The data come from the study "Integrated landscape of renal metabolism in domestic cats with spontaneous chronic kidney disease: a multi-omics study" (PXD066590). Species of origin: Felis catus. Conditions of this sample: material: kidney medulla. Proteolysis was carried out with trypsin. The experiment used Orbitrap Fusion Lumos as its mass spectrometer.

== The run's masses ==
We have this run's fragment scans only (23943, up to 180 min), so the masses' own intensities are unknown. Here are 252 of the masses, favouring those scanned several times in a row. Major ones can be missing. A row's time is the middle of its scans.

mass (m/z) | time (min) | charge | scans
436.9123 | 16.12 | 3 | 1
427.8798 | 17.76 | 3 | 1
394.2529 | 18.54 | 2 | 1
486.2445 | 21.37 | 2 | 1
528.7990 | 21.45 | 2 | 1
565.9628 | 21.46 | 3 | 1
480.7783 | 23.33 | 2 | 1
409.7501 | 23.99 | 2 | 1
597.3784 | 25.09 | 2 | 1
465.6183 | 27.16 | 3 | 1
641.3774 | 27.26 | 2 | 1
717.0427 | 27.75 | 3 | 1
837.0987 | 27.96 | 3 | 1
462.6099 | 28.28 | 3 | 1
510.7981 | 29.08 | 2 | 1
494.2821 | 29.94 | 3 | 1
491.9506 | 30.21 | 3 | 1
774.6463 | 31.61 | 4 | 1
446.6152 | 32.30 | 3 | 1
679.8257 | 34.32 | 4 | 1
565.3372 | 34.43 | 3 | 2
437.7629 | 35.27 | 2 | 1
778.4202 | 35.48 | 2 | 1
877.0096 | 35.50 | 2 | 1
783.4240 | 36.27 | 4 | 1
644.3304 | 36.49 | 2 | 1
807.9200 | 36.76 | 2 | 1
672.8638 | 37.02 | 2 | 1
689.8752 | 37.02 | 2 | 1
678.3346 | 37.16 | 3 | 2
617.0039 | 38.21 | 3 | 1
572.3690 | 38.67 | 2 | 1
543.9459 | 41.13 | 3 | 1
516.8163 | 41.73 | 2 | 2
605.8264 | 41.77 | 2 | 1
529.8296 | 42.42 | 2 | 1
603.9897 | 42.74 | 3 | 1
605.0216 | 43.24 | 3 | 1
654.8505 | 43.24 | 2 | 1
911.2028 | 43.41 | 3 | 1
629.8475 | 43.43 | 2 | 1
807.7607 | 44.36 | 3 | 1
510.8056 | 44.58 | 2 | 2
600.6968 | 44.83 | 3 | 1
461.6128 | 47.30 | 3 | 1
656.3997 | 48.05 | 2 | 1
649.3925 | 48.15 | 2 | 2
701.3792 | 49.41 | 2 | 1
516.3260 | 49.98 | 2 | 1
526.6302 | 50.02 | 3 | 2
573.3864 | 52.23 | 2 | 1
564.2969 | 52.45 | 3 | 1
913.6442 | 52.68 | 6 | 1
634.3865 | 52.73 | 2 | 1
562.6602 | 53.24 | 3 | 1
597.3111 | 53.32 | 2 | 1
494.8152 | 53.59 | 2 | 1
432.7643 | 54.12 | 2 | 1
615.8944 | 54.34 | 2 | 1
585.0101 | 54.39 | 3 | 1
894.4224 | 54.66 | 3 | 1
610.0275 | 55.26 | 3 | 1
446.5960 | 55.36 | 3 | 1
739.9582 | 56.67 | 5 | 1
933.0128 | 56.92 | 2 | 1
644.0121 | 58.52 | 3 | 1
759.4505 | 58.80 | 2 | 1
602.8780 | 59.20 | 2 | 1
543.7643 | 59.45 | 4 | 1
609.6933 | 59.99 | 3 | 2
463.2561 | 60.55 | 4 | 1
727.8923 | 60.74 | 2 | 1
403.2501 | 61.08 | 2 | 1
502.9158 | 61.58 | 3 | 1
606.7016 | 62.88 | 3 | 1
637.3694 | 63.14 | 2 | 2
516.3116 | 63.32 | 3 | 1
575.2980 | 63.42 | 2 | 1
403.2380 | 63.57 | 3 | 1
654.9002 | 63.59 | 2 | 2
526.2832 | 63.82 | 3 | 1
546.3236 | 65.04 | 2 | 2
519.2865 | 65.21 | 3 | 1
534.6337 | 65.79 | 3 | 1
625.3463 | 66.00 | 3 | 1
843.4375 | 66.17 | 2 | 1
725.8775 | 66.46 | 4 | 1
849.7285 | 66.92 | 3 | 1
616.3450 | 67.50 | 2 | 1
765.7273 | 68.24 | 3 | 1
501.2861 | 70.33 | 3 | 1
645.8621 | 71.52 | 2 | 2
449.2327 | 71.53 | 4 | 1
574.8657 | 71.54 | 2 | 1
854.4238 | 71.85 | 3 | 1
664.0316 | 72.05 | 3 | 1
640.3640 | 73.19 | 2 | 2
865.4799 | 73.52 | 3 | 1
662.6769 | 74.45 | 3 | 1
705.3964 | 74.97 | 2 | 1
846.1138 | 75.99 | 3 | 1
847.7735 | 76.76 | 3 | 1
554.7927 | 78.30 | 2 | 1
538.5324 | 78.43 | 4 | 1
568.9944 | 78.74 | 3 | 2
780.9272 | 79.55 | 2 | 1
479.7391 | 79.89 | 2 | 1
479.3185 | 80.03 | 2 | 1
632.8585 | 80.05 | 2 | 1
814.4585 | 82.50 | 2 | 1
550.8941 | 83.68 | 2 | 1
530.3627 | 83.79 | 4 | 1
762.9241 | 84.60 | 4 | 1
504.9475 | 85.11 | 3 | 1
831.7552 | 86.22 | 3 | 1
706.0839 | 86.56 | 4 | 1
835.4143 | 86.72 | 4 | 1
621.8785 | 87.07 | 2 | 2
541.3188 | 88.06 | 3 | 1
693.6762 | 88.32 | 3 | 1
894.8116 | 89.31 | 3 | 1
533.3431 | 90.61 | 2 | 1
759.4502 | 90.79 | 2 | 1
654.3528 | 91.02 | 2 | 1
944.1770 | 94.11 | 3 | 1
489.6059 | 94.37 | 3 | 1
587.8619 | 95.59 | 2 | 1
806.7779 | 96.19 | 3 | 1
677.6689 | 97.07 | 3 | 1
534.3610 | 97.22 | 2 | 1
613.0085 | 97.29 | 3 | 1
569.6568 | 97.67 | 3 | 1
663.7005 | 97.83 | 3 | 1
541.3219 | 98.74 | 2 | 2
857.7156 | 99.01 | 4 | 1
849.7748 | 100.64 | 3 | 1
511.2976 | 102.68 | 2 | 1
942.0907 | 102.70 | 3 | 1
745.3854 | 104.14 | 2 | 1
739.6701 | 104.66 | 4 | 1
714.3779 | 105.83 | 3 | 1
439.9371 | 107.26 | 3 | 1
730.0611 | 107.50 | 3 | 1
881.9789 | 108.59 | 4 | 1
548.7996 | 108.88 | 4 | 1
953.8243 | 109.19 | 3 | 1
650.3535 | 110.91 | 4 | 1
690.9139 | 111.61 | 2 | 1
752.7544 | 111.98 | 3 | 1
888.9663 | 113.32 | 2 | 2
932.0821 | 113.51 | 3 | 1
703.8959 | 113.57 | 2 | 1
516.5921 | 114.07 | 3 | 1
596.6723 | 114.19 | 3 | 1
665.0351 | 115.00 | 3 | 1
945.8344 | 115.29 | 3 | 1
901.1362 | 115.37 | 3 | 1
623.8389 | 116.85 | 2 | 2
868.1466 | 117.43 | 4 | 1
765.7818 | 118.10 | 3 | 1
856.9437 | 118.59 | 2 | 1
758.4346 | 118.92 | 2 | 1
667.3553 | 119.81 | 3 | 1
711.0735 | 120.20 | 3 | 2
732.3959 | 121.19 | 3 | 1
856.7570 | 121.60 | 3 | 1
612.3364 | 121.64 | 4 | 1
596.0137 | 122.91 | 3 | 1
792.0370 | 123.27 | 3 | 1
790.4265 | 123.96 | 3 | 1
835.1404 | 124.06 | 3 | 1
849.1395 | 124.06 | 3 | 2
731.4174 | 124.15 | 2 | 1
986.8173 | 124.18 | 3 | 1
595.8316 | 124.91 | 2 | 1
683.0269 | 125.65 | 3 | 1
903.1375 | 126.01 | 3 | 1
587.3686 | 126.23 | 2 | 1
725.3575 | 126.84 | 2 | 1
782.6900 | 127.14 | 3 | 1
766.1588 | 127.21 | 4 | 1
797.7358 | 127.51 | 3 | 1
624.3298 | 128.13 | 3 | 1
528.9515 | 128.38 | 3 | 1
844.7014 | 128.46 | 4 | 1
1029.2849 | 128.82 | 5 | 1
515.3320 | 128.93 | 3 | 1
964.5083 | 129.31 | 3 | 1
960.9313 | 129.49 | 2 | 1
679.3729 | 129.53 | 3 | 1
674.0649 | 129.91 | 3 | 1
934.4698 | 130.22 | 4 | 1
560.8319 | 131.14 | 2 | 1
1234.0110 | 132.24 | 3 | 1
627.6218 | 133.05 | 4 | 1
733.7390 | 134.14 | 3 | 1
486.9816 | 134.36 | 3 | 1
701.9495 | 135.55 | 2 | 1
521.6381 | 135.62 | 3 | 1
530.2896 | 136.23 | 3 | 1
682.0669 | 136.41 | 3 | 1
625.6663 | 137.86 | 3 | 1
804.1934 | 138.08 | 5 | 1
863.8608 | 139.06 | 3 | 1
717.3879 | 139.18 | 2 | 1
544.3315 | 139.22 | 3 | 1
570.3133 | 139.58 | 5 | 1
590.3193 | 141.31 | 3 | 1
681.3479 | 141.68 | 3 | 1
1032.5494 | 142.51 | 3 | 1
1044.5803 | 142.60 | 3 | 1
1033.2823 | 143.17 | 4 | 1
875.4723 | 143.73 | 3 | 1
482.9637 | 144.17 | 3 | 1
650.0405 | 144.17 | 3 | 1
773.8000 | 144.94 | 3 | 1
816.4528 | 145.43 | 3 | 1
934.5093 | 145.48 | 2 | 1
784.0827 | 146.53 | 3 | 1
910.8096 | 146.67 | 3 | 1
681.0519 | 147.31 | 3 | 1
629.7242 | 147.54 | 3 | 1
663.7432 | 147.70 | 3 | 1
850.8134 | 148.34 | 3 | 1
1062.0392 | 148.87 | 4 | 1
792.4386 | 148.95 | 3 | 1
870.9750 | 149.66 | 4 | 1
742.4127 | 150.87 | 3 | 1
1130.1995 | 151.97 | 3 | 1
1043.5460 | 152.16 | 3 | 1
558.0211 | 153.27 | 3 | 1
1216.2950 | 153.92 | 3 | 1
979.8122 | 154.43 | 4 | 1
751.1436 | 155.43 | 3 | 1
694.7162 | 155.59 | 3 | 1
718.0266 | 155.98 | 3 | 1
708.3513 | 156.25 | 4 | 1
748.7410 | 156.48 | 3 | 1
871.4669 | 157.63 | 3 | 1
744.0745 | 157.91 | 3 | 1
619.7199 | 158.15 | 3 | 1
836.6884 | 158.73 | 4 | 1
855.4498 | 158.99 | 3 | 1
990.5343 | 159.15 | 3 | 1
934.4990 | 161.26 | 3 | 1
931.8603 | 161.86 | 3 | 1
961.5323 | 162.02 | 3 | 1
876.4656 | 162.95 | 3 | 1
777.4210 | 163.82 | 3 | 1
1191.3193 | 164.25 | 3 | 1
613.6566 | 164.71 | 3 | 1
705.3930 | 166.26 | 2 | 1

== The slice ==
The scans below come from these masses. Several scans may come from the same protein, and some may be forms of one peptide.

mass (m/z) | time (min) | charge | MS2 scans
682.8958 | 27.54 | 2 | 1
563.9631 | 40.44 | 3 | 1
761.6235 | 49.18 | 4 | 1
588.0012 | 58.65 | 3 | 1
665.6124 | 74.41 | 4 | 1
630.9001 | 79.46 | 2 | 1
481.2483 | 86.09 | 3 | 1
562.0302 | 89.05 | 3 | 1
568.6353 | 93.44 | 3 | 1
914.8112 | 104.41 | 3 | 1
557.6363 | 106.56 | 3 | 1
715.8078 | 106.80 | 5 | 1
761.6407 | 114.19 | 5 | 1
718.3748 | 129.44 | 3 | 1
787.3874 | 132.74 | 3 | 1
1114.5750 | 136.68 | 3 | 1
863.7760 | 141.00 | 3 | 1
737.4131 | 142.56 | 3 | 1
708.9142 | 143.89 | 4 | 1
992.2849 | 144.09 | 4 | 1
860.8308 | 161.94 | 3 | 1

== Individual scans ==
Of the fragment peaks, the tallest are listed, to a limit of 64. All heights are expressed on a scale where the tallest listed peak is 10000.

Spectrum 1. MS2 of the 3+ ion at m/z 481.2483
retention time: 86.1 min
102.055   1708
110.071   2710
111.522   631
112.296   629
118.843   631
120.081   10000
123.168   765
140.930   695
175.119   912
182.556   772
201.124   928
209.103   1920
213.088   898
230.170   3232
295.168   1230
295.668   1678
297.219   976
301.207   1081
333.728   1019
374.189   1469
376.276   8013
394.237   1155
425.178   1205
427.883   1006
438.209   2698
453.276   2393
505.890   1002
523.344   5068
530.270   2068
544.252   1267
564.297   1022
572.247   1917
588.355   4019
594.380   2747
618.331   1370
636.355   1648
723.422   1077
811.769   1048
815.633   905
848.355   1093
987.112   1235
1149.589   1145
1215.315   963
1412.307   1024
Plausible peptides:
1) AHTDFFEAFK[TMT6plex] (prob. 0.99)
Peak annotations:
120.081  Imm-F
376.276  y(1)
523.344  y(2)
230.170  cleaved tag
594.380  y(3)
110.071  Imm-H
209.103  b(2)
572.247  b(5)
102.055  Imm-E
544.252  a(5)
425.178  b(4)
848.355  b(7)
723.422  y(4)

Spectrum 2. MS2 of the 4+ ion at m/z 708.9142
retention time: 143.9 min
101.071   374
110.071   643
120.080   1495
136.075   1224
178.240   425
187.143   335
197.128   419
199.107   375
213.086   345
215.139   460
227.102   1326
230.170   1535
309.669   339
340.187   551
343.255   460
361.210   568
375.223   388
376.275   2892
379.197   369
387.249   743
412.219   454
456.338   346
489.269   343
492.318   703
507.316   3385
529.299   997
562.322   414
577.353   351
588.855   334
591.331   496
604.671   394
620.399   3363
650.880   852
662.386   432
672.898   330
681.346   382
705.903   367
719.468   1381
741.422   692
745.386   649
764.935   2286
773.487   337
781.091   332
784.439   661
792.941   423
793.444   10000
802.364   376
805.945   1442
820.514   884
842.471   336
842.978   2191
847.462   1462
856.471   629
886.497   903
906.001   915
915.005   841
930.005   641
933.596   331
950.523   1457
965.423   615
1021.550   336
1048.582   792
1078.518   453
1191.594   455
Plausible peptides:
1) [TMT6plex]-K[TMT6plex]GEPISTEDLGVSGALTVLMK[TMT6plex] (prob. 0.99)
Peak annotations:
793.444  b(11)(2+)
507.316  y(2)
620.399  y(3)
376.275  y(1)
764.935  b(10)(2+)
842.978  b(12)(2+)
230.170  cleaved tag
950.523  b(15)(2+)
719.468  y(4)
227.102  int. EP
906.001  b(14)-H2O(2+)
886.497  b(13)(2+)
820.514  y(5)
650.880  b(8)(2+)
915.005  b(14)(2+)
1048.582  b(17)-H2O(2+)
387.249  b(3)(2+)
492.318  b(5)(2+)
784.439  b(11)-H2O(2+)
340.187  int. EPI
215.139  int. LT
197.128  int. LT-H2O
199.107  int. EP-CO
577.353  b(7)-H2O(2+)
773.487  b(3)
187.143  int. LT-CO
933.596  y(6)

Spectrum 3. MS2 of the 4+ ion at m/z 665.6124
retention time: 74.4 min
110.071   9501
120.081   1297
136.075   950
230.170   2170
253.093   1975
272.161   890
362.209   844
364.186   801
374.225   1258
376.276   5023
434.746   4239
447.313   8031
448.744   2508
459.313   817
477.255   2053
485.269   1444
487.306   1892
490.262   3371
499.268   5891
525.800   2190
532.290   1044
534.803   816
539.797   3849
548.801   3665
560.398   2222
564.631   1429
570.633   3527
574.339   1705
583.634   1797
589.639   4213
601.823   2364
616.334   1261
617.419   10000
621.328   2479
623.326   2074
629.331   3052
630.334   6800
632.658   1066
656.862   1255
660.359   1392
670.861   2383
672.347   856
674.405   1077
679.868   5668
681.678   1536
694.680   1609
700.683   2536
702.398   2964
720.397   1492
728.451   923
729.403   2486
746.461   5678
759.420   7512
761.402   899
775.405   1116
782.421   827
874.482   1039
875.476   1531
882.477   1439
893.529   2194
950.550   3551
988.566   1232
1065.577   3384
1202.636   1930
Plausible peptides:
1) [TMT6plex]-SGISQGHTVYVVHDGFEGLAK[TMT6plex] (prob. 0.99)
Peak annotations:
617.419  y(4)
110.071  Imm-H
447.313  y(2)
759.420  b(6)
630.334  b(10)(2+)
499.268  b(8)(2+)
746.461  y(5)
679.868  b(11)(2+)
376.276  y(1)
589.639  b(15)(3+)
539.797  b(9)-H2O(2+)
548.801  b(9)(2+)
950.550  y(7)
570.633  b(14)(3+)
1065.577  y(8)
490.262  b(8)-H2O(2+)
702.398  b(5)
700.683  b(18)(3+)
448.744  b(7)(2+)
729.403  b(12)(2+)
621.328  b(10)-H2O(2+)
670.861  b(11)-H2O(2+)
601.823  y(9)(2+)
560.398  y(3)
893.529  y(6)
230.170  cleaved tag
253.093  int. HD
1202.636  y(9)
487.306  b(3)
574.339  b(4)
681.678  b(17)(3+)
720.397  b(12)-H2O(2+)
882.477  y(14)(2+)
120.081  Imm-F
374.225  b(2)
674.405  a(5)
532.290  b(13)(3+)
136.075  Imm-Y
728.451  y(5)-H2O
362.209  int. VYV
782.421  y(12)(2+)
459.313  a(3)
364.186  int. TVY

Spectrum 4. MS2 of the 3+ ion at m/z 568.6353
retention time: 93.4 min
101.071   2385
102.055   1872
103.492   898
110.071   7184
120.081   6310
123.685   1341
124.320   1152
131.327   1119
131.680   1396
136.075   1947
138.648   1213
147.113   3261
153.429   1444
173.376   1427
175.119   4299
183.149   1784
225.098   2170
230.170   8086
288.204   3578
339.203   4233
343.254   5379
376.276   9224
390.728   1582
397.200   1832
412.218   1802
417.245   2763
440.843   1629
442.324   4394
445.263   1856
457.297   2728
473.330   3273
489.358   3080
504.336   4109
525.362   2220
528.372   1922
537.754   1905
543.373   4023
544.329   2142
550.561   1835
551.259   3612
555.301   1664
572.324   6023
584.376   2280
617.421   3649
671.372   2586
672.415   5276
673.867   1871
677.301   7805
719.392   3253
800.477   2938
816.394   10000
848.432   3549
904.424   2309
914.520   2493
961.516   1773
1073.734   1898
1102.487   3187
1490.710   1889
Plausible peptides:
1) [TMT6plex]-LVTEQNLSDNWR (prob. 0.99)
Peak annotations:
230.170  cleaved tag
677.301  y(5)
343.254  b(1)
672.415  b(4)
442.324  b(2)
175.119  y(1)
543.373  b(3)
800.477  b(5)
914.520  b(6)
101.071  Imm-Q
904.424  y(7)
525.362  b(3)-H2O
102.055  Imm-E

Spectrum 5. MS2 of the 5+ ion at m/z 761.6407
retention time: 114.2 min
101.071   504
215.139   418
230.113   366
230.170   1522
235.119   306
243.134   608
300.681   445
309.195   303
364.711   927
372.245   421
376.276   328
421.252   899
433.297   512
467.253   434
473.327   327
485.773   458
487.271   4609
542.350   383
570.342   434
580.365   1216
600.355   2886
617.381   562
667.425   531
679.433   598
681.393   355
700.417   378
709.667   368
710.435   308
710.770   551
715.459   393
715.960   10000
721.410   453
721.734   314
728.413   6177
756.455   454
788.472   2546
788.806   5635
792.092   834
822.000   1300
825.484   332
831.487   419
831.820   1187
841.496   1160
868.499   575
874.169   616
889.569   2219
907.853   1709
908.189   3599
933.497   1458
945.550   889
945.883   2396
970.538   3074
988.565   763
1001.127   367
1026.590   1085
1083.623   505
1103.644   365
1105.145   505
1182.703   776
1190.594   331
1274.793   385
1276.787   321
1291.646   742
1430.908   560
Plausible peptides:
1) [TMT6plex]-AADLQLEITQEPHEK[TMT6plex]PDPSK[TMT6plex]PLVFGK[TMT6plex] (prob. 0.99)
Peak annotations:
715.960  y(9)(2+)
728.413  b(5)
788.806  y(15)(3+) isotope
487.271  b(3)
908.189  y(18)(3+) isotope
970.538  b(7)
600.355  b(4)
788.472  y(15)(3+)
945.883  y(19)(3+) isotope
889.569  y(6)
907.853  y(18)(3+)
230.170  cleaved tag
933.497  int. PHEK[TMT6plex]PD
822.000  y(11)(2+)
580.365  y(3)
831.820  y(16)(3+) isotope
841.496  b(6)
945.550  y(19)(3+)
792.092  b(17)(3+)
988.565  y(20)(3+)
874.169  y(17)(3+)
243.134  int. LE
679.433  y(4)
1430.908  y(9)
710.770  y(13)(3+) isotope
433.297  y(2)
1083.623  b(8)
101.071  Imm-Q
570.342  int. K[TMT6plex]PD
372.245  b(2)
831.487  y(16)(3+)
215.139  int. IT
542.350  int. PSK[TMT6plex]
700.417  a(5)
230.113  int. TQ
376.276  y(1)
710.435  y(13)(3+)
235.119  int. PH

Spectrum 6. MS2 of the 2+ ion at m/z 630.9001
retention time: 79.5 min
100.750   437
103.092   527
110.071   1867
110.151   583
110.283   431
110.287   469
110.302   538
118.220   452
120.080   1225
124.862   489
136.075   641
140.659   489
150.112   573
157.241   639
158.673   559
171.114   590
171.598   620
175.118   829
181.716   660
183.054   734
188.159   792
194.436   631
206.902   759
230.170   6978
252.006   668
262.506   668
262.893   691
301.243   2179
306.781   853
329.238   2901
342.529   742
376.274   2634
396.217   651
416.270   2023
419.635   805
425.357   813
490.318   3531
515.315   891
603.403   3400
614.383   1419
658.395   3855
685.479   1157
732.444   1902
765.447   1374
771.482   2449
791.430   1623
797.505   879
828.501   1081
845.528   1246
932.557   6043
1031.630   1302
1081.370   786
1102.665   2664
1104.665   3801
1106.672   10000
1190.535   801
Plausible peptides:
1) [TMT6plex]-VSLELGGK[TMT6plex] (prob. 0.99)
Peak annotations:
230.170  cleaved tag
932.557  y(7)
658.395  b(4)
490.318  y(3)
603.403  y(4)
329.238  b(1)
376.274  y(1)
771.482  b(5)
301.243  a(1)
416.270  b(2)
732.444  y(5)
845.528  y(6)
828.501  b(6)

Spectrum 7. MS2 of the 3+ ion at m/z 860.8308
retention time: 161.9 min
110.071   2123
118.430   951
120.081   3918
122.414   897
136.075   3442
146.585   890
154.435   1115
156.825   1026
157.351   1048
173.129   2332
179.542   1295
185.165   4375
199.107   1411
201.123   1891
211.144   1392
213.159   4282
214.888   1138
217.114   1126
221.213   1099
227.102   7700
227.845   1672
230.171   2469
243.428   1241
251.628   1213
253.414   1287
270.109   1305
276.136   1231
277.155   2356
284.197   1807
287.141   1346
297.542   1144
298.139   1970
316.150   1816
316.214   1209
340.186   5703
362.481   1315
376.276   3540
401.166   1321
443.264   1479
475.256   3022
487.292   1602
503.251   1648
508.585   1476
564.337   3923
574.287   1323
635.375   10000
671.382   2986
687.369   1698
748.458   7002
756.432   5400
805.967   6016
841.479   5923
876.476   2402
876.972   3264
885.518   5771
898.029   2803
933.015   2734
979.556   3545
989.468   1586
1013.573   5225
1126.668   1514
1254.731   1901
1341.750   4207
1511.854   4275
Plausible peptides:
1) IVAPELYIAVGISGAIQHLAGMK[TMT6plex] (prob. 0.99)
Peak annotations:
635.375  y(4)
227.102  int. PE
748.458  y(5)
805.967  y(14)(2+)
841.479  y(15)(2+)
885.518  y(6)
340.186  int. PEL
756.432  y(13)(2+)
1013.573  y(7)
185.165  a(2)
213.159  b(2)
1511.854  y(13)
1341.750  y(11)
564.337  y(3)
979.556  y(17)(2+)
376.276  y(1)
136.075  Imm-Y
671.382  y(11)(2+)
898.029  y(16)(2+)
230.171  cleaved tag
277.155  int. LY
173.129  int. IS-CO
110.071  Imm-H
298.139  int. APE
201.123  int. IS
284.197  b(3)
687.369  int. PELYIA
503.251  int. PELY
443.264  y(6)(2+)
199.107  int. PE-CO

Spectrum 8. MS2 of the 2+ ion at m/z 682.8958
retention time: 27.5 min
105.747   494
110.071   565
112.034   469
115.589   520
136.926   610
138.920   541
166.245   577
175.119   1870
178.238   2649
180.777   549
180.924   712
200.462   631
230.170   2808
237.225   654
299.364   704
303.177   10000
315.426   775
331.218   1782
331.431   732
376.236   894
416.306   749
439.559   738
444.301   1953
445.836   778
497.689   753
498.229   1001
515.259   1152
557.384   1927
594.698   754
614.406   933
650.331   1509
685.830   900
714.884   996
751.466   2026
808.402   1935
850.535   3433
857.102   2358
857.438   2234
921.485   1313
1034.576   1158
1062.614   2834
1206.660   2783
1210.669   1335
Plausible peptides:
1) [TMT6plex]-TLIGHVPDQR (prob. 0.99)
Peak annotations:
303.177  y(2)
850.535  b(6)
1062.614  b(8)
230.170  cleaved tag
751.466  b(5)
444.301  b(2)
808.402  y(7)
557.384  b(3)
175.119  y(1)
331.218  b(1)
921.485  y(8)
1034.576  y(9)
515.259  y(4)
498.229  y(4)-NH3
614.406  b(4)
376.236  b(5)(2+)
416.306  a(2)
110.071  Imm-H

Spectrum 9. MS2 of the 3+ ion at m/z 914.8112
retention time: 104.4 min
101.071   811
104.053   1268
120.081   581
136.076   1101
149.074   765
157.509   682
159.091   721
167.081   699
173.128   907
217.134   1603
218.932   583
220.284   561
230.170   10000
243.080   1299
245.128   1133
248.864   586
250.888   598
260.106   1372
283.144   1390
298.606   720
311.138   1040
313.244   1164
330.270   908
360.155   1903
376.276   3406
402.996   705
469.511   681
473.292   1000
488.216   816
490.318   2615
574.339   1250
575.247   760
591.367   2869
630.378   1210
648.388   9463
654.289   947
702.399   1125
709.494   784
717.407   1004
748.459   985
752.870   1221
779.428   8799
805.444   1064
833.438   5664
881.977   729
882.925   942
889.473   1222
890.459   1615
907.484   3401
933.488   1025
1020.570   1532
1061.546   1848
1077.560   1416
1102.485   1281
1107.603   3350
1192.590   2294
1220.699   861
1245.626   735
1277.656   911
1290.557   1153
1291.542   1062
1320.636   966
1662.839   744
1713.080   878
Plausible peptides:
1) MQTDK[TMT6plex]PFDQTTISLQMGTNK[TMT6plex] (prob. 0.99)
Peak annotations:
230.170  cleaved tag
648.388  y(4)
779.428  y(5)
833.438  b(5)
376.276  y(1)
907.484  y(6)
1107.603  y(8)
591.367  y(3)
490.318  y(2)
1192.590  b(8)
360.155  int. PFD
890.459  y(6)-NH3
217.134  int. PF-CO
1020.570  y(7)
1077.560  b(7)
260.106  b(2)
243.080  b(2)-NH3
104.053  Imm-M
574.339  y(3)-NH3
889.473  y(6)-H2O
752.870  b(11)-H2O(2+)
630.378  y(4)-H2O
245.128  int. PF
702.399  int. QTDK[TMT6plex]
805.444  a(5)
473.292  y(2)-NH3
1320.636  b(9)
488.216  int. PFDQ
101.071  Imm-Q
120.081  Imm-F

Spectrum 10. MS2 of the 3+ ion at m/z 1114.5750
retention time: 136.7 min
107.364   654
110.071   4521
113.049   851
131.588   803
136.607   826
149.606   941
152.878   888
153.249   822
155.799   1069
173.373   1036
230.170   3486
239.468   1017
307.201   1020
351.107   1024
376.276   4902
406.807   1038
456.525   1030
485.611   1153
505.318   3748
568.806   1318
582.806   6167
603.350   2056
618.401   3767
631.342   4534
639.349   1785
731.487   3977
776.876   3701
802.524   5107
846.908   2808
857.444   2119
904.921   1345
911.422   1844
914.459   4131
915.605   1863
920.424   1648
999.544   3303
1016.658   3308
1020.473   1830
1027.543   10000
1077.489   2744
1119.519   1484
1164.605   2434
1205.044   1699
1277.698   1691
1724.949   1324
Plausible peptides:
1) [TMT6plex]-LC[Carbamidomethyl]QPEGIHIC[Carbamidomethyl]DGTEAENTATLALLEK[TMT6plex] (prob. 0.99)
Peak annotations:
1027.543  b(7)
582.806  b(8)(2+)
802.524  y(5)
376.276  y(1)
631.342  b(3)
110.071  Imm-H
914.459  b(6)
731.487  y(4)
618.401  y(3)
505.318  y(2)
776.876  b(11)(2+)
230.170  cleaved tag
1016.658  y(7)
999.544  a(7)
846.908  b(13)-H2O(2+)
1077.489  b(17)(2+)
1164.605  b(8)
857.444  b(5)
603.350  a(3)
915.605  y(6)
911.422  b(14)-H2O(2+)
1020.473  b(16)(2+)
639.349  b(9)(2+)
1205.044  b(20)-H2O(2+)
1277.698  b(9)
920.424  b(14)(2+)

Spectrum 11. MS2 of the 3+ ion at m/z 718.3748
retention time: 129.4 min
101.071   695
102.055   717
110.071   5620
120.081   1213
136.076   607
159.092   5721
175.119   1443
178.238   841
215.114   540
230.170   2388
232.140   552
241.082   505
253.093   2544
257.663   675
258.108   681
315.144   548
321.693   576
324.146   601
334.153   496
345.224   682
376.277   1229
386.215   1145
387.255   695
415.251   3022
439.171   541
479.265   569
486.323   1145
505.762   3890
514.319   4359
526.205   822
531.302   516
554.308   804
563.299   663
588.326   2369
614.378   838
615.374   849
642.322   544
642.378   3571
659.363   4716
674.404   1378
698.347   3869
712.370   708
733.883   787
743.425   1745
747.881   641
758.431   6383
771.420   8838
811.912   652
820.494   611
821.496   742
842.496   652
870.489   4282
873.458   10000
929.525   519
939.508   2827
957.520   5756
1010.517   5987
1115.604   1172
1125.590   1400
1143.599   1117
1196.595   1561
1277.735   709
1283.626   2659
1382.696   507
Plausible peptides:
1) [TMT6plex]-GQVQEVSWHDVAGWLGR (prob. 0.99)
Peak annotations:
873.458  y(8)
771.420  b(5)
758.431  y(7)
1010.517  y(9)
957.520  b(7)
159.092  Imm-W
110.071  Imm-H
659.363  y(6)
514.319  b(3)
870.489  b(6)
505.762  y(9)(2+)
698.347  b(10)(2+)
642.378  b(4)
415.251  b(2)
939.508  b(7)-H2O
1283.626  y(11)
253.093  int. HD
230.170  cleaved tag
588.326  y(5)
743.425  a(5)
1196.595  y(10)
175.119  y(1)
1125.590  b(8)-H2O
1115.604  a(8)
486.323  a(3)
1143.599  b(8)
526.205  int. SWHD
102.055  Imm-E
712.370  parent-H2O(3+)
101.071  Imm-Q
387.255  a(2)
345.224  y(3)
258.108  int. QE
811.912  b(13)(2+)
842.496  a(6)
747.881  b(11)(2+)
324.146  int. WH
232.140  y(2)
315.144  int. AGW
642.322  y(11)(2+)
439.171  int. WHD
215.114  y(2)-NH3
929.525  a(7)
531.302  y(4)
1382.696  y(12)

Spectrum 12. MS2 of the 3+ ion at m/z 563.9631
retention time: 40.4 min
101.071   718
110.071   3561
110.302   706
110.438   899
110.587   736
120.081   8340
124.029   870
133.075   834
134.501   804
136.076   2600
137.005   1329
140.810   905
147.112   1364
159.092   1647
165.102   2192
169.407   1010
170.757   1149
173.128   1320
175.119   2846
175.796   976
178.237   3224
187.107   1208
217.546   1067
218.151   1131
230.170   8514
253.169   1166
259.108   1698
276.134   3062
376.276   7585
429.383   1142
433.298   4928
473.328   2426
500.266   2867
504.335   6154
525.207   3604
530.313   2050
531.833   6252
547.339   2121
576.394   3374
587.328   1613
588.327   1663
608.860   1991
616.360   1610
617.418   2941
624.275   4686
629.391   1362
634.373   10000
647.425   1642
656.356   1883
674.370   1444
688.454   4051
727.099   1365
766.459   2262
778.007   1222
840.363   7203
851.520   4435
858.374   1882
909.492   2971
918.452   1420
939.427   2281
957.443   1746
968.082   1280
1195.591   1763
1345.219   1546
Plausible peptides:
1) DHSGQVFSVVSNGK[TMT6plex] (prob. 0.99)
Peak annotations:
634.373  y(4)
230.170  cleaved tag
120.081  Imm-F
376.276  y(1)
840.363  b(8)-H2O
433.298  y(2)
624.275  b(6)
525.207  b(5)
110.071  Imm-H
939.427  b(9)-H2O
547.339  y(3)
530.313  y(3)-NH3
858.374  b(8)
957.443  b(9)
616.360  y(4)-H2O
101.071  Imm-Q

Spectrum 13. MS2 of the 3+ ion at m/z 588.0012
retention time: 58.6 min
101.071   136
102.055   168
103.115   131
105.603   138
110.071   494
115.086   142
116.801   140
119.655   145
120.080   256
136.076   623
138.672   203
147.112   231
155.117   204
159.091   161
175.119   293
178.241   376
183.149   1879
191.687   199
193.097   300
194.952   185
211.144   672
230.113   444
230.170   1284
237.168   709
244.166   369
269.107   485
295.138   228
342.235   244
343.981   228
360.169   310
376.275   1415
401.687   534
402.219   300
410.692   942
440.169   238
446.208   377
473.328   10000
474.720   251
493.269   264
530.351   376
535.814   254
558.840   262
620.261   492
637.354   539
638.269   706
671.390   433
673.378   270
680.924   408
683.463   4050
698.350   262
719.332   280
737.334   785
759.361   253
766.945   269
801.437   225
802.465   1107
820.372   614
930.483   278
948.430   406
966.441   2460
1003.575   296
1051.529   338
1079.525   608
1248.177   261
Plausible peptides:
1) MHGGGPTVTAGLPLPK[TMT6plex] (prob. 0.99)
Peak annotations:
473.328  y(2)
683.463  y(4)
966.441  b(11)
183.149  int. LP-CO
376.275  y(1)
230.170  cleaved tag
410.692  b(9)-H2O(2+)
737.334  b(8)
237.168  y(2)(2+)
638.269  b(7)
211.144  int. LP
820.372  b(9)-H2O
1079.525  b(12)
110.071  Imm-H
620.261  b(7)-H2O
269.107  b(2)
230.113  int. TAG
948.430  b(11)-H2O
446.208  b(10)-H2O(2+)
1051.529  a(12)
360.169  b(8)-H2O(2+)
719.332  b(8)-H2O
474.720  b(11)-H2O(2+)
342.235  y(4)(2+)
440.169  b(5)

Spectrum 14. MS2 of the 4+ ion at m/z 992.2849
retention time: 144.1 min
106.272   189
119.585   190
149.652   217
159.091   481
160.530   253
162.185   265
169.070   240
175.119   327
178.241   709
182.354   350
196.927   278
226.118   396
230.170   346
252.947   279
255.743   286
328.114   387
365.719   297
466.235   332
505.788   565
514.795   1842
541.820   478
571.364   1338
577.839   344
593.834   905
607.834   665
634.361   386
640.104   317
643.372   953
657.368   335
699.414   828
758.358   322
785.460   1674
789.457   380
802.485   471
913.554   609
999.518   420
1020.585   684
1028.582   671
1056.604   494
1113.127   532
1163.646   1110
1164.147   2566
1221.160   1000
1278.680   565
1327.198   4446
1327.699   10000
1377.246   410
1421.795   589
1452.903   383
Plausible peptides:
1) LVEVDK[TMT6plex]DWVPDDTNASLYVRPVIIGNEPSLGVAR (prob. 0.90)
Peak annotations:
1327.699  y(25)(2+) isotope
1327.198  y(25)(2+)
1164.147  y(22)(2+) isotope
514.795  b(7)(2+)
1163.646  y(22)(2+)
1221.160  y(23)(2+)
699.414  y(7)
1020.585  y(19)(2+)
1028.582  b(7)
607.834  b(8)(2+)
913.554  b(6)
505.788  b(7)-H2O(2+)
1278.680  y(24)(2+)
1113.127  y(21)(2+)
159.091  Imm-W
999.518  y(10)
328.114  int. PDD
789.457  y(15)(2+)
230.170  cleaved tag
657.368  b(9)(2+)
175.119  y(1)

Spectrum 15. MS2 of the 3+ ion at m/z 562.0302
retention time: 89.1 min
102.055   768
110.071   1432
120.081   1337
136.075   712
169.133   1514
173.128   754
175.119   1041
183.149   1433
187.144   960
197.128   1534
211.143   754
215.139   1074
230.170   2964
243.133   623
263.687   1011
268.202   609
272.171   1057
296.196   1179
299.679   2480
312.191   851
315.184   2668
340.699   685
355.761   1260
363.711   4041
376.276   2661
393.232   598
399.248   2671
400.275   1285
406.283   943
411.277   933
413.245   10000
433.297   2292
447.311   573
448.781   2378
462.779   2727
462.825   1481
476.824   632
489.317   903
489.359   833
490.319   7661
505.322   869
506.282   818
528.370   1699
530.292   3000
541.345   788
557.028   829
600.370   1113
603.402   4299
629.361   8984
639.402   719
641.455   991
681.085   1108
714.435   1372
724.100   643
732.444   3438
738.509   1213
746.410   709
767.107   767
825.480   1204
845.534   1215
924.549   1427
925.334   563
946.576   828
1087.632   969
Plausible peptides:
1) GIK[TMT6plex]PITLELGGK[TMT6plex] (prob. 0.99)
Peak annotations:
490.319  y(3)
603.402  y(4)
732.444  y(5)
230.170  cleaved tag
376.276  y(1)
433.297  y(2)
528.370  b(3)
714.435  y(5)-H2O
845.534  y(6)
738.509  b(5)
411.277  b(6)-H2O(2+)
312.191  int. PIT
946.576  y(7)
541.345  b(8)(2+)
102.055  Imm-E
476.824  b(7)(2+)

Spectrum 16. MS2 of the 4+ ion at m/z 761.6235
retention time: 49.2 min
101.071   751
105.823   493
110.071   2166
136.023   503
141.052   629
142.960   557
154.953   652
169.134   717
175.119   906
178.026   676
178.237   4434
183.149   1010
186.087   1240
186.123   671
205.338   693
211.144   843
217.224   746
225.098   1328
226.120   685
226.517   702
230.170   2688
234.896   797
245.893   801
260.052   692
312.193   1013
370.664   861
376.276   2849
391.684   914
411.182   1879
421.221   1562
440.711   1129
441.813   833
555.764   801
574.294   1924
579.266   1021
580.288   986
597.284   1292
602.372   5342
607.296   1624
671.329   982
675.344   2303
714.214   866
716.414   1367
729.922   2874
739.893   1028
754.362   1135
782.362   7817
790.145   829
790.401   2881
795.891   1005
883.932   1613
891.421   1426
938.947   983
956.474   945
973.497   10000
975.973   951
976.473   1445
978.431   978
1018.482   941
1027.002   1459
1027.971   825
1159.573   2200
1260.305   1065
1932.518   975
Plausible peptides:
1) C[Carbamidomethyl]LHSVGQPLTGQGEPVSHWPC[Carbamidomethyl]NPEK[TMT6plex] (prob. 0.90)
Peak annotations:
973.497  y(6)
782.362  b(7)
602.372  y(3)
790.401  y(11)(2+)
376.276  y(1)
230.170  cleaved tag
1159.573  y(7)
110.071  Imm-H
411.182  b(3)
607.296  int. PVSHW
421.221  int. PVSH
976.473  y(15)(2+) isotope
716.414  y(4)
225.098  int. HS
597.284  b(5)
186.087  int. GQ
754.362  a(7)
579.266  b(5)-H2O
312.193  int. PLT
183.149  int. PL-CO
580.288  y(7)(2+)
938.947  y(14)-NH3(2+)
975.973  y(15)(2+)
956.474  y(6)-NH3
391.684  b(7)(2+)
211.144  int. PL
101.071  Imm-Q
226.120  int. QP

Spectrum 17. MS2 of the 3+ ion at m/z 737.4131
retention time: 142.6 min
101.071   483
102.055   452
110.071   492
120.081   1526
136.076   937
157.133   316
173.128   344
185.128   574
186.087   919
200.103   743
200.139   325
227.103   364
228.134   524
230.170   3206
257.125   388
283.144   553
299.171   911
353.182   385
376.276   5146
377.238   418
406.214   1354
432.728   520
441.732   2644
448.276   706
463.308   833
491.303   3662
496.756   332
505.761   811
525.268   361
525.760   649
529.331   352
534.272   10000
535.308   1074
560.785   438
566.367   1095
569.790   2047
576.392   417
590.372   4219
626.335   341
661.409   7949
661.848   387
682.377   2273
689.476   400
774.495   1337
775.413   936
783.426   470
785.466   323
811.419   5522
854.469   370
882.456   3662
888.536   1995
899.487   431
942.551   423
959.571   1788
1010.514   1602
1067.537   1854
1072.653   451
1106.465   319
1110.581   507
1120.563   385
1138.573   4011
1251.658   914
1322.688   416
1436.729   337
Plausible peptides:
1) [TMT6plex]-FASFEAQGALANIAVDK[TMT6plex] (prob. 0.99)
Peak annotations:
661.409  y(4)
811.419  b(5)
376.276  y(1)
590.372  y(3)
1138.573  b(9)
491.303  y(2)
882.456  b(6)
230.170  cleaved tag
682.377  b(4)
888.536  y(6)
1067.537  b(8)
959.571  y(7)
1010.514  b(7)
120.081  Imm-F
774.495  y(5)
535.308  b(3)
186.087  int. QG
1251.658  b(10)
299.171  int. LAN
200.103  int. AQ
448.276  b(2)
185.128  int. AL
228.134  int. NI
1110.581  a(9)
101.071  Imm-Q
783.426  a(5)
102.055  Imm-E
1072.653  y(8)
942.551  y(7)-NH3
377.238  b(1)
1322.688  b(11)
257.125  int. AQG
1120.563  b(9)-H2O
1436.729  b(12)
200.139  int. NI-CO
157.133  int. AL-CO

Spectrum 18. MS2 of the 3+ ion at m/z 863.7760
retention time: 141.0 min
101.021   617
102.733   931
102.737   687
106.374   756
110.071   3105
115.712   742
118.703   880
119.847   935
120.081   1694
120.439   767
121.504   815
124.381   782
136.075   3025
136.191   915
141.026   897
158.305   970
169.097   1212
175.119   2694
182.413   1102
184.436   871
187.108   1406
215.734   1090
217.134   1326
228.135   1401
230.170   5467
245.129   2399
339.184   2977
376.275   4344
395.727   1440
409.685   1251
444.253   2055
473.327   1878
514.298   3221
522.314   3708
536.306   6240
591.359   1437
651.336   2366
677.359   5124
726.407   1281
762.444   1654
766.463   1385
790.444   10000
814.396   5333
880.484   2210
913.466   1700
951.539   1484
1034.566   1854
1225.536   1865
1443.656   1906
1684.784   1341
Plausible peptides:
1) [TMT6plex]-FHYLPFLPSTEDVYDC[Carbamidomethyl]K[TMT6plex] (prob. 0.99)
Peak annotations:
790.444  b(4)
536.306  y(2)
230.170  cleaved tag
814.396  y(4)
677.359  b(3)
376.275  y(1)
514.298  b(2)
110.071  Imm-H
136.075  Imm-Y
339.184  b(3)(2+)
245.129  int. PF
651.336  y(3)
444.253  b(5)(2+)
1034.566  b(6)
913.466  y(5)
120.081  Imm-F
395.727  b(4)(2+)
217.134  int. PF-CO

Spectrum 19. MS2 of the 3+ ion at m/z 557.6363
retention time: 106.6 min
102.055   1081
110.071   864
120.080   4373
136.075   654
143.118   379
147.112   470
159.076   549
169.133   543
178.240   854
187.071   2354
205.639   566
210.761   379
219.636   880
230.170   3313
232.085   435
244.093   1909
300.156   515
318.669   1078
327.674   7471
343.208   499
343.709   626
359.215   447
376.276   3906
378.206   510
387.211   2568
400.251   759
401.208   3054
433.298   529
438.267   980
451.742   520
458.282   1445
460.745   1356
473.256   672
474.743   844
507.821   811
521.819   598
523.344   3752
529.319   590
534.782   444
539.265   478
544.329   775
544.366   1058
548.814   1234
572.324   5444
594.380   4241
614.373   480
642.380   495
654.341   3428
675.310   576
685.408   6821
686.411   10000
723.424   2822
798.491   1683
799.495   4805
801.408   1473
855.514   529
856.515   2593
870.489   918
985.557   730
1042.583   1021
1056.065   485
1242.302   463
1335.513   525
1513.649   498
Against scan 1, this peptide measures about 229.16 Da heavier. Recurring here: scan 1's y(1), y(2), y(3) and y(4). Moved by the same mass: that scan's b(2) to 438.267, b(4) to 654.341, b(5) to 801.408.
Plausible peptides:
1) [TMT6plex]-AHTDFFEAFK[TMT6plex] (prob. 0.99)
Peak annotations:
327.674  b(4)(2+)
120.080  Imm-F
594.380  y(3)
376.276  y(1)
523.344  y(2)
654.341  b(4)
230.170  cleaved tag
401.208  b(5)(2+)
723.424  y(4)
801.408  b(5)
102.055  Imm-E
318.669  b(4)-H2O(2+)
438.267  b(2)
870.489  y(5)
219.636  b(2)(2+)
110.071  Imm-H
474.743  b(6)(2+)
539.265  b(7)(2+)

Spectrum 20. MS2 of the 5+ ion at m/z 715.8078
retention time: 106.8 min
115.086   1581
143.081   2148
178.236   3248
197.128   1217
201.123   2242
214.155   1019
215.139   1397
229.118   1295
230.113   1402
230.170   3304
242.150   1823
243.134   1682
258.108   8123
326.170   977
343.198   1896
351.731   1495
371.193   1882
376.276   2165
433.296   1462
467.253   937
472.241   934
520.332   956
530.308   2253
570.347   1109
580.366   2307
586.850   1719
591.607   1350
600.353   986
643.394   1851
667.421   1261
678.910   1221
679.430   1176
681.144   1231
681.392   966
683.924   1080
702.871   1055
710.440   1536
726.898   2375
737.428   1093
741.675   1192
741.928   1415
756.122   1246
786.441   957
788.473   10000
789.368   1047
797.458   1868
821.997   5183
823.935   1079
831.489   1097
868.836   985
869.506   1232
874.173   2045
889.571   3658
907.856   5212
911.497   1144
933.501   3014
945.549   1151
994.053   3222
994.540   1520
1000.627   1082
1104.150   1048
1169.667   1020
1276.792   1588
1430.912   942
Relative to scan 5, the neutral mass is about 229.16 Da lighter. The peaks in common include scan 5's y(9), y(11)(2+), y(13)(3+), y(15)(3+), y(16)(3+), y(17)(3+), y(18)(3+) and y(19)(3+). Shifted by that mass: scan 5's b(2) to 143.081, b(3) to 258.108, b(4) to 371.193.
Plausible peptides:
1) AADLQLEITQEPHEK[TMT6plex]PDPSK[TMT6plex]PLVFGK[TMT6plex] (prob. 0.99)
Peak annotations:
788.473  y(15)(3+)
258.108  b(3)
907.856  y(18)(3+)
821.997  y(11)(2+)
889.571  y(6)
230.170  cleaved tag
933.501  int. PHEK[TMT6plex]PD
580.366  y(3)
201.123  int. DL-CO
376.276  y(1)
143.081  b(2)
874.173  y(17)(3+)
343.198  a(4)
371.193  b(4)
242.150  int. LQ
243.134  int. LE
115.086  a(2)
710.440  y(13)(3+)
433.296  y(2)
230.113  a(3)
215.139  int. IT
229.118  int. DL
756.122  y(14)(3+)
197.128  int. IT-H2O
679.430  y(4)
945.549  y(19)(3+)
570.347  int. K[TMT6plex]PD
831.489  y(16)(3+)
1000.627  y(12)(2+)
214.155  int. LQ-CO
1430.912  y(9)
472.241  int. EITQ

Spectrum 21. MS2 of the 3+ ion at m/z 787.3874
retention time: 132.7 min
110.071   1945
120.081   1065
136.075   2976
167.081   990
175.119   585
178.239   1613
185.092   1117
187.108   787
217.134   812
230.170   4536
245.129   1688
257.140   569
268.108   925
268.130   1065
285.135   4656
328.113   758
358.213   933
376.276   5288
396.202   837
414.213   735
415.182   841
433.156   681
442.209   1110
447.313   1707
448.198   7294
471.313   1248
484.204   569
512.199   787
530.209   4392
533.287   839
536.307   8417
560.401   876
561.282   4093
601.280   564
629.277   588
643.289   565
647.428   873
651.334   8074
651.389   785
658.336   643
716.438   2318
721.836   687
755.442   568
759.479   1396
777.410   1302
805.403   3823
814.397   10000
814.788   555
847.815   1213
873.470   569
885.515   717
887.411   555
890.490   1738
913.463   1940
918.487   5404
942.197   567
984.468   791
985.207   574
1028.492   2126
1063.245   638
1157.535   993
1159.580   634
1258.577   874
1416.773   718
Compared with scan 18, this peptide measures about 229.17 Da lighter. The peaks in common include that scan's y(1), y(2), y(3), y(4) and y(5). Moved by the same mass: scan 18's b(2) to 285.135, b(3) to 448.198, b(4) to 561.282, b(6) to 805.403.
Plausible peptides:
1) FHYLPFLPSTEDVYDC[Carbamidomethyl]K[TMT6plex] (prob. 0.99)
Peak annotations:
814.397  y(4)
536.307  y(2)
651.334  y(3)
448.198  b(3)
918.487  b(7)
376.276  y(1)
285.135  b(2)
230.170  cleaved tag
530.209  int. PSTED
561.282  b(4)
805.403  b(6)
136.075  Imm-Y
1028.492  y(6)
110.071  Imm-H
913.463  y(5)
890.490  a(7)
245.129  int. PF
777.410  a(6)
185.092  int. PS
120.081  Imm-F
1157.535  y(7)
167.081  int. PS-H2O
358.213  int. LPF
1258.577  y(8)
415.182  int. PSTE
533.287  a(4)
217.134  int. PF-CO
414.213  int. HYL
721.836  y(10)(2+)
433.156  int. STED
658.336  b(5)
629.277  int. PSTEDV
257.140  a(2)

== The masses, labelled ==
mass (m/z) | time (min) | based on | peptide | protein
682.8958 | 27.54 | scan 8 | [TMT6plex]-TLIGHVPDQR | PCK2
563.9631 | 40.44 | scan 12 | DHSGQVFSVVSNGK[TMT6plex] | THBS1
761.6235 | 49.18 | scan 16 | C[Carbamidomethyl]LHSVGQPLTGQGEPVSHWPC[Carbamidomethyl]NPEK[TMT6plex] | PCK2
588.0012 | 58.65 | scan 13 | MHGGGPTVTAGLPLPK[TMT6plex] | MTHFD1
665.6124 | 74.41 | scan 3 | [TMT6plex]-SGISQGHTVYVVHDGFEGLAK[TMT6plex] | PFKL
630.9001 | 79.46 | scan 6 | [TMT6plex]-VSLELGGK[TMT6plex] | ALDH1L1
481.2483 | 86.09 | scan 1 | AHTDFFEAFK[TMT6plex] | COPS2
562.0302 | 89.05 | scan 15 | GIK[TMT6plex]PITLELGGK[TMT6plex] | ALDH9A1
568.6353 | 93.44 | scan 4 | [TMT6plex]-LVTEQNLSDNWR | a variant or close relative of Low molecular weight phosphotyrosine protein phosphatase (A0ABI7VTE2)
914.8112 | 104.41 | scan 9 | MQTDK[TMT6plex]PFDQTTISLQMGTNK[TMT6plex] | CNN3
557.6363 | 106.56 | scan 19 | [TMT6plex]-AHTDFFEAFK[TMT6plex] | COPS2
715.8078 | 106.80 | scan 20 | AADLQLEITQEPHEK[TMT6plex]PDPSK[TMT6plex]PLVFGK[TMT6plex] | BCAT2
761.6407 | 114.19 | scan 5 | [TMT6plex]-AADLQLEITQEPHEK[TMT6plex]PDPSK[TMT6plex]PLVFGK[TMT6plex] | BCAT2
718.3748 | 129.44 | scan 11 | [TMT6plex]-GQVQEVSWHDVAGWLGR | PFKL
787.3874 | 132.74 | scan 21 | FHYLPFLPSTEDVYDC[Carbamidomethyl]K[TMT6plex] | Feca-DRA
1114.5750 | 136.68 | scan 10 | [TMT6plex]-LC[Carbamidomethyl]QPEGIHIC[Carbamidomethyl]DGTEAENTATLALLEK[TMT6plex] | PCK2
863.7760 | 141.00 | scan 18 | [TMT6plex]-FHYLPFLPSTEDVYDC[Carbamidomethyl]K[TMT6plex] | Feca-DRA
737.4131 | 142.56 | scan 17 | [TMT6plex]-FASFEAQGALANIAVDK[TMT6plex] | Feca-DRA
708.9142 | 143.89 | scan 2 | [TMT6plex]-K[TMT6plex]GEPISTEDLGVSGALTVLMK[TMT6plex] | MTHFD1
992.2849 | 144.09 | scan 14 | LVEVDK[TMT6plex]DWVPDDTNASLYVRPVIIGNEPSLGVAR | BCAT2
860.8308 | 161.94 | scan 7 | IVAPELYIAVGISGAIQHLAGMK[TMT6plex] | ETFA

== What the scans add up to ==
- Scans 2 and 13: 2 peptides of C-1-tetrahydrofolate synthase, cytoplasmic (MTHFD1, A0ABI8A560). These scans cover residues 596-616 and 706-721 of its 935 residues.
- Scans 3 and 11: 2 peptides of ATP-dependent 6-phosphofructokinase (PFKL, A0ABI7XWV2). These scans cover residues 424-461 of its 817 residues.
- Scans 5, 14 and 20: 2 peptides of Branched-chain-amino-acid aminotransferase (BCAT2, A0ABI8AA92). These scans cover residues 53-78 and 171-204 of its 412 residues.
- Scans 8, 10 and 16: 3 peptides of phosphoenolpyruvate carboxykinase (GTP) (PCK2, A0ABI7ZXR9). These scans cover residues 54-79 and 210-244 of its 640 residues.
- Scans 17, 18 and 21: 2 peptides of MHC class II antigen alpha chain (Feca-DRA, C6ZK73). These scans cover residues 76-92 and 173-189 of its 254 residues.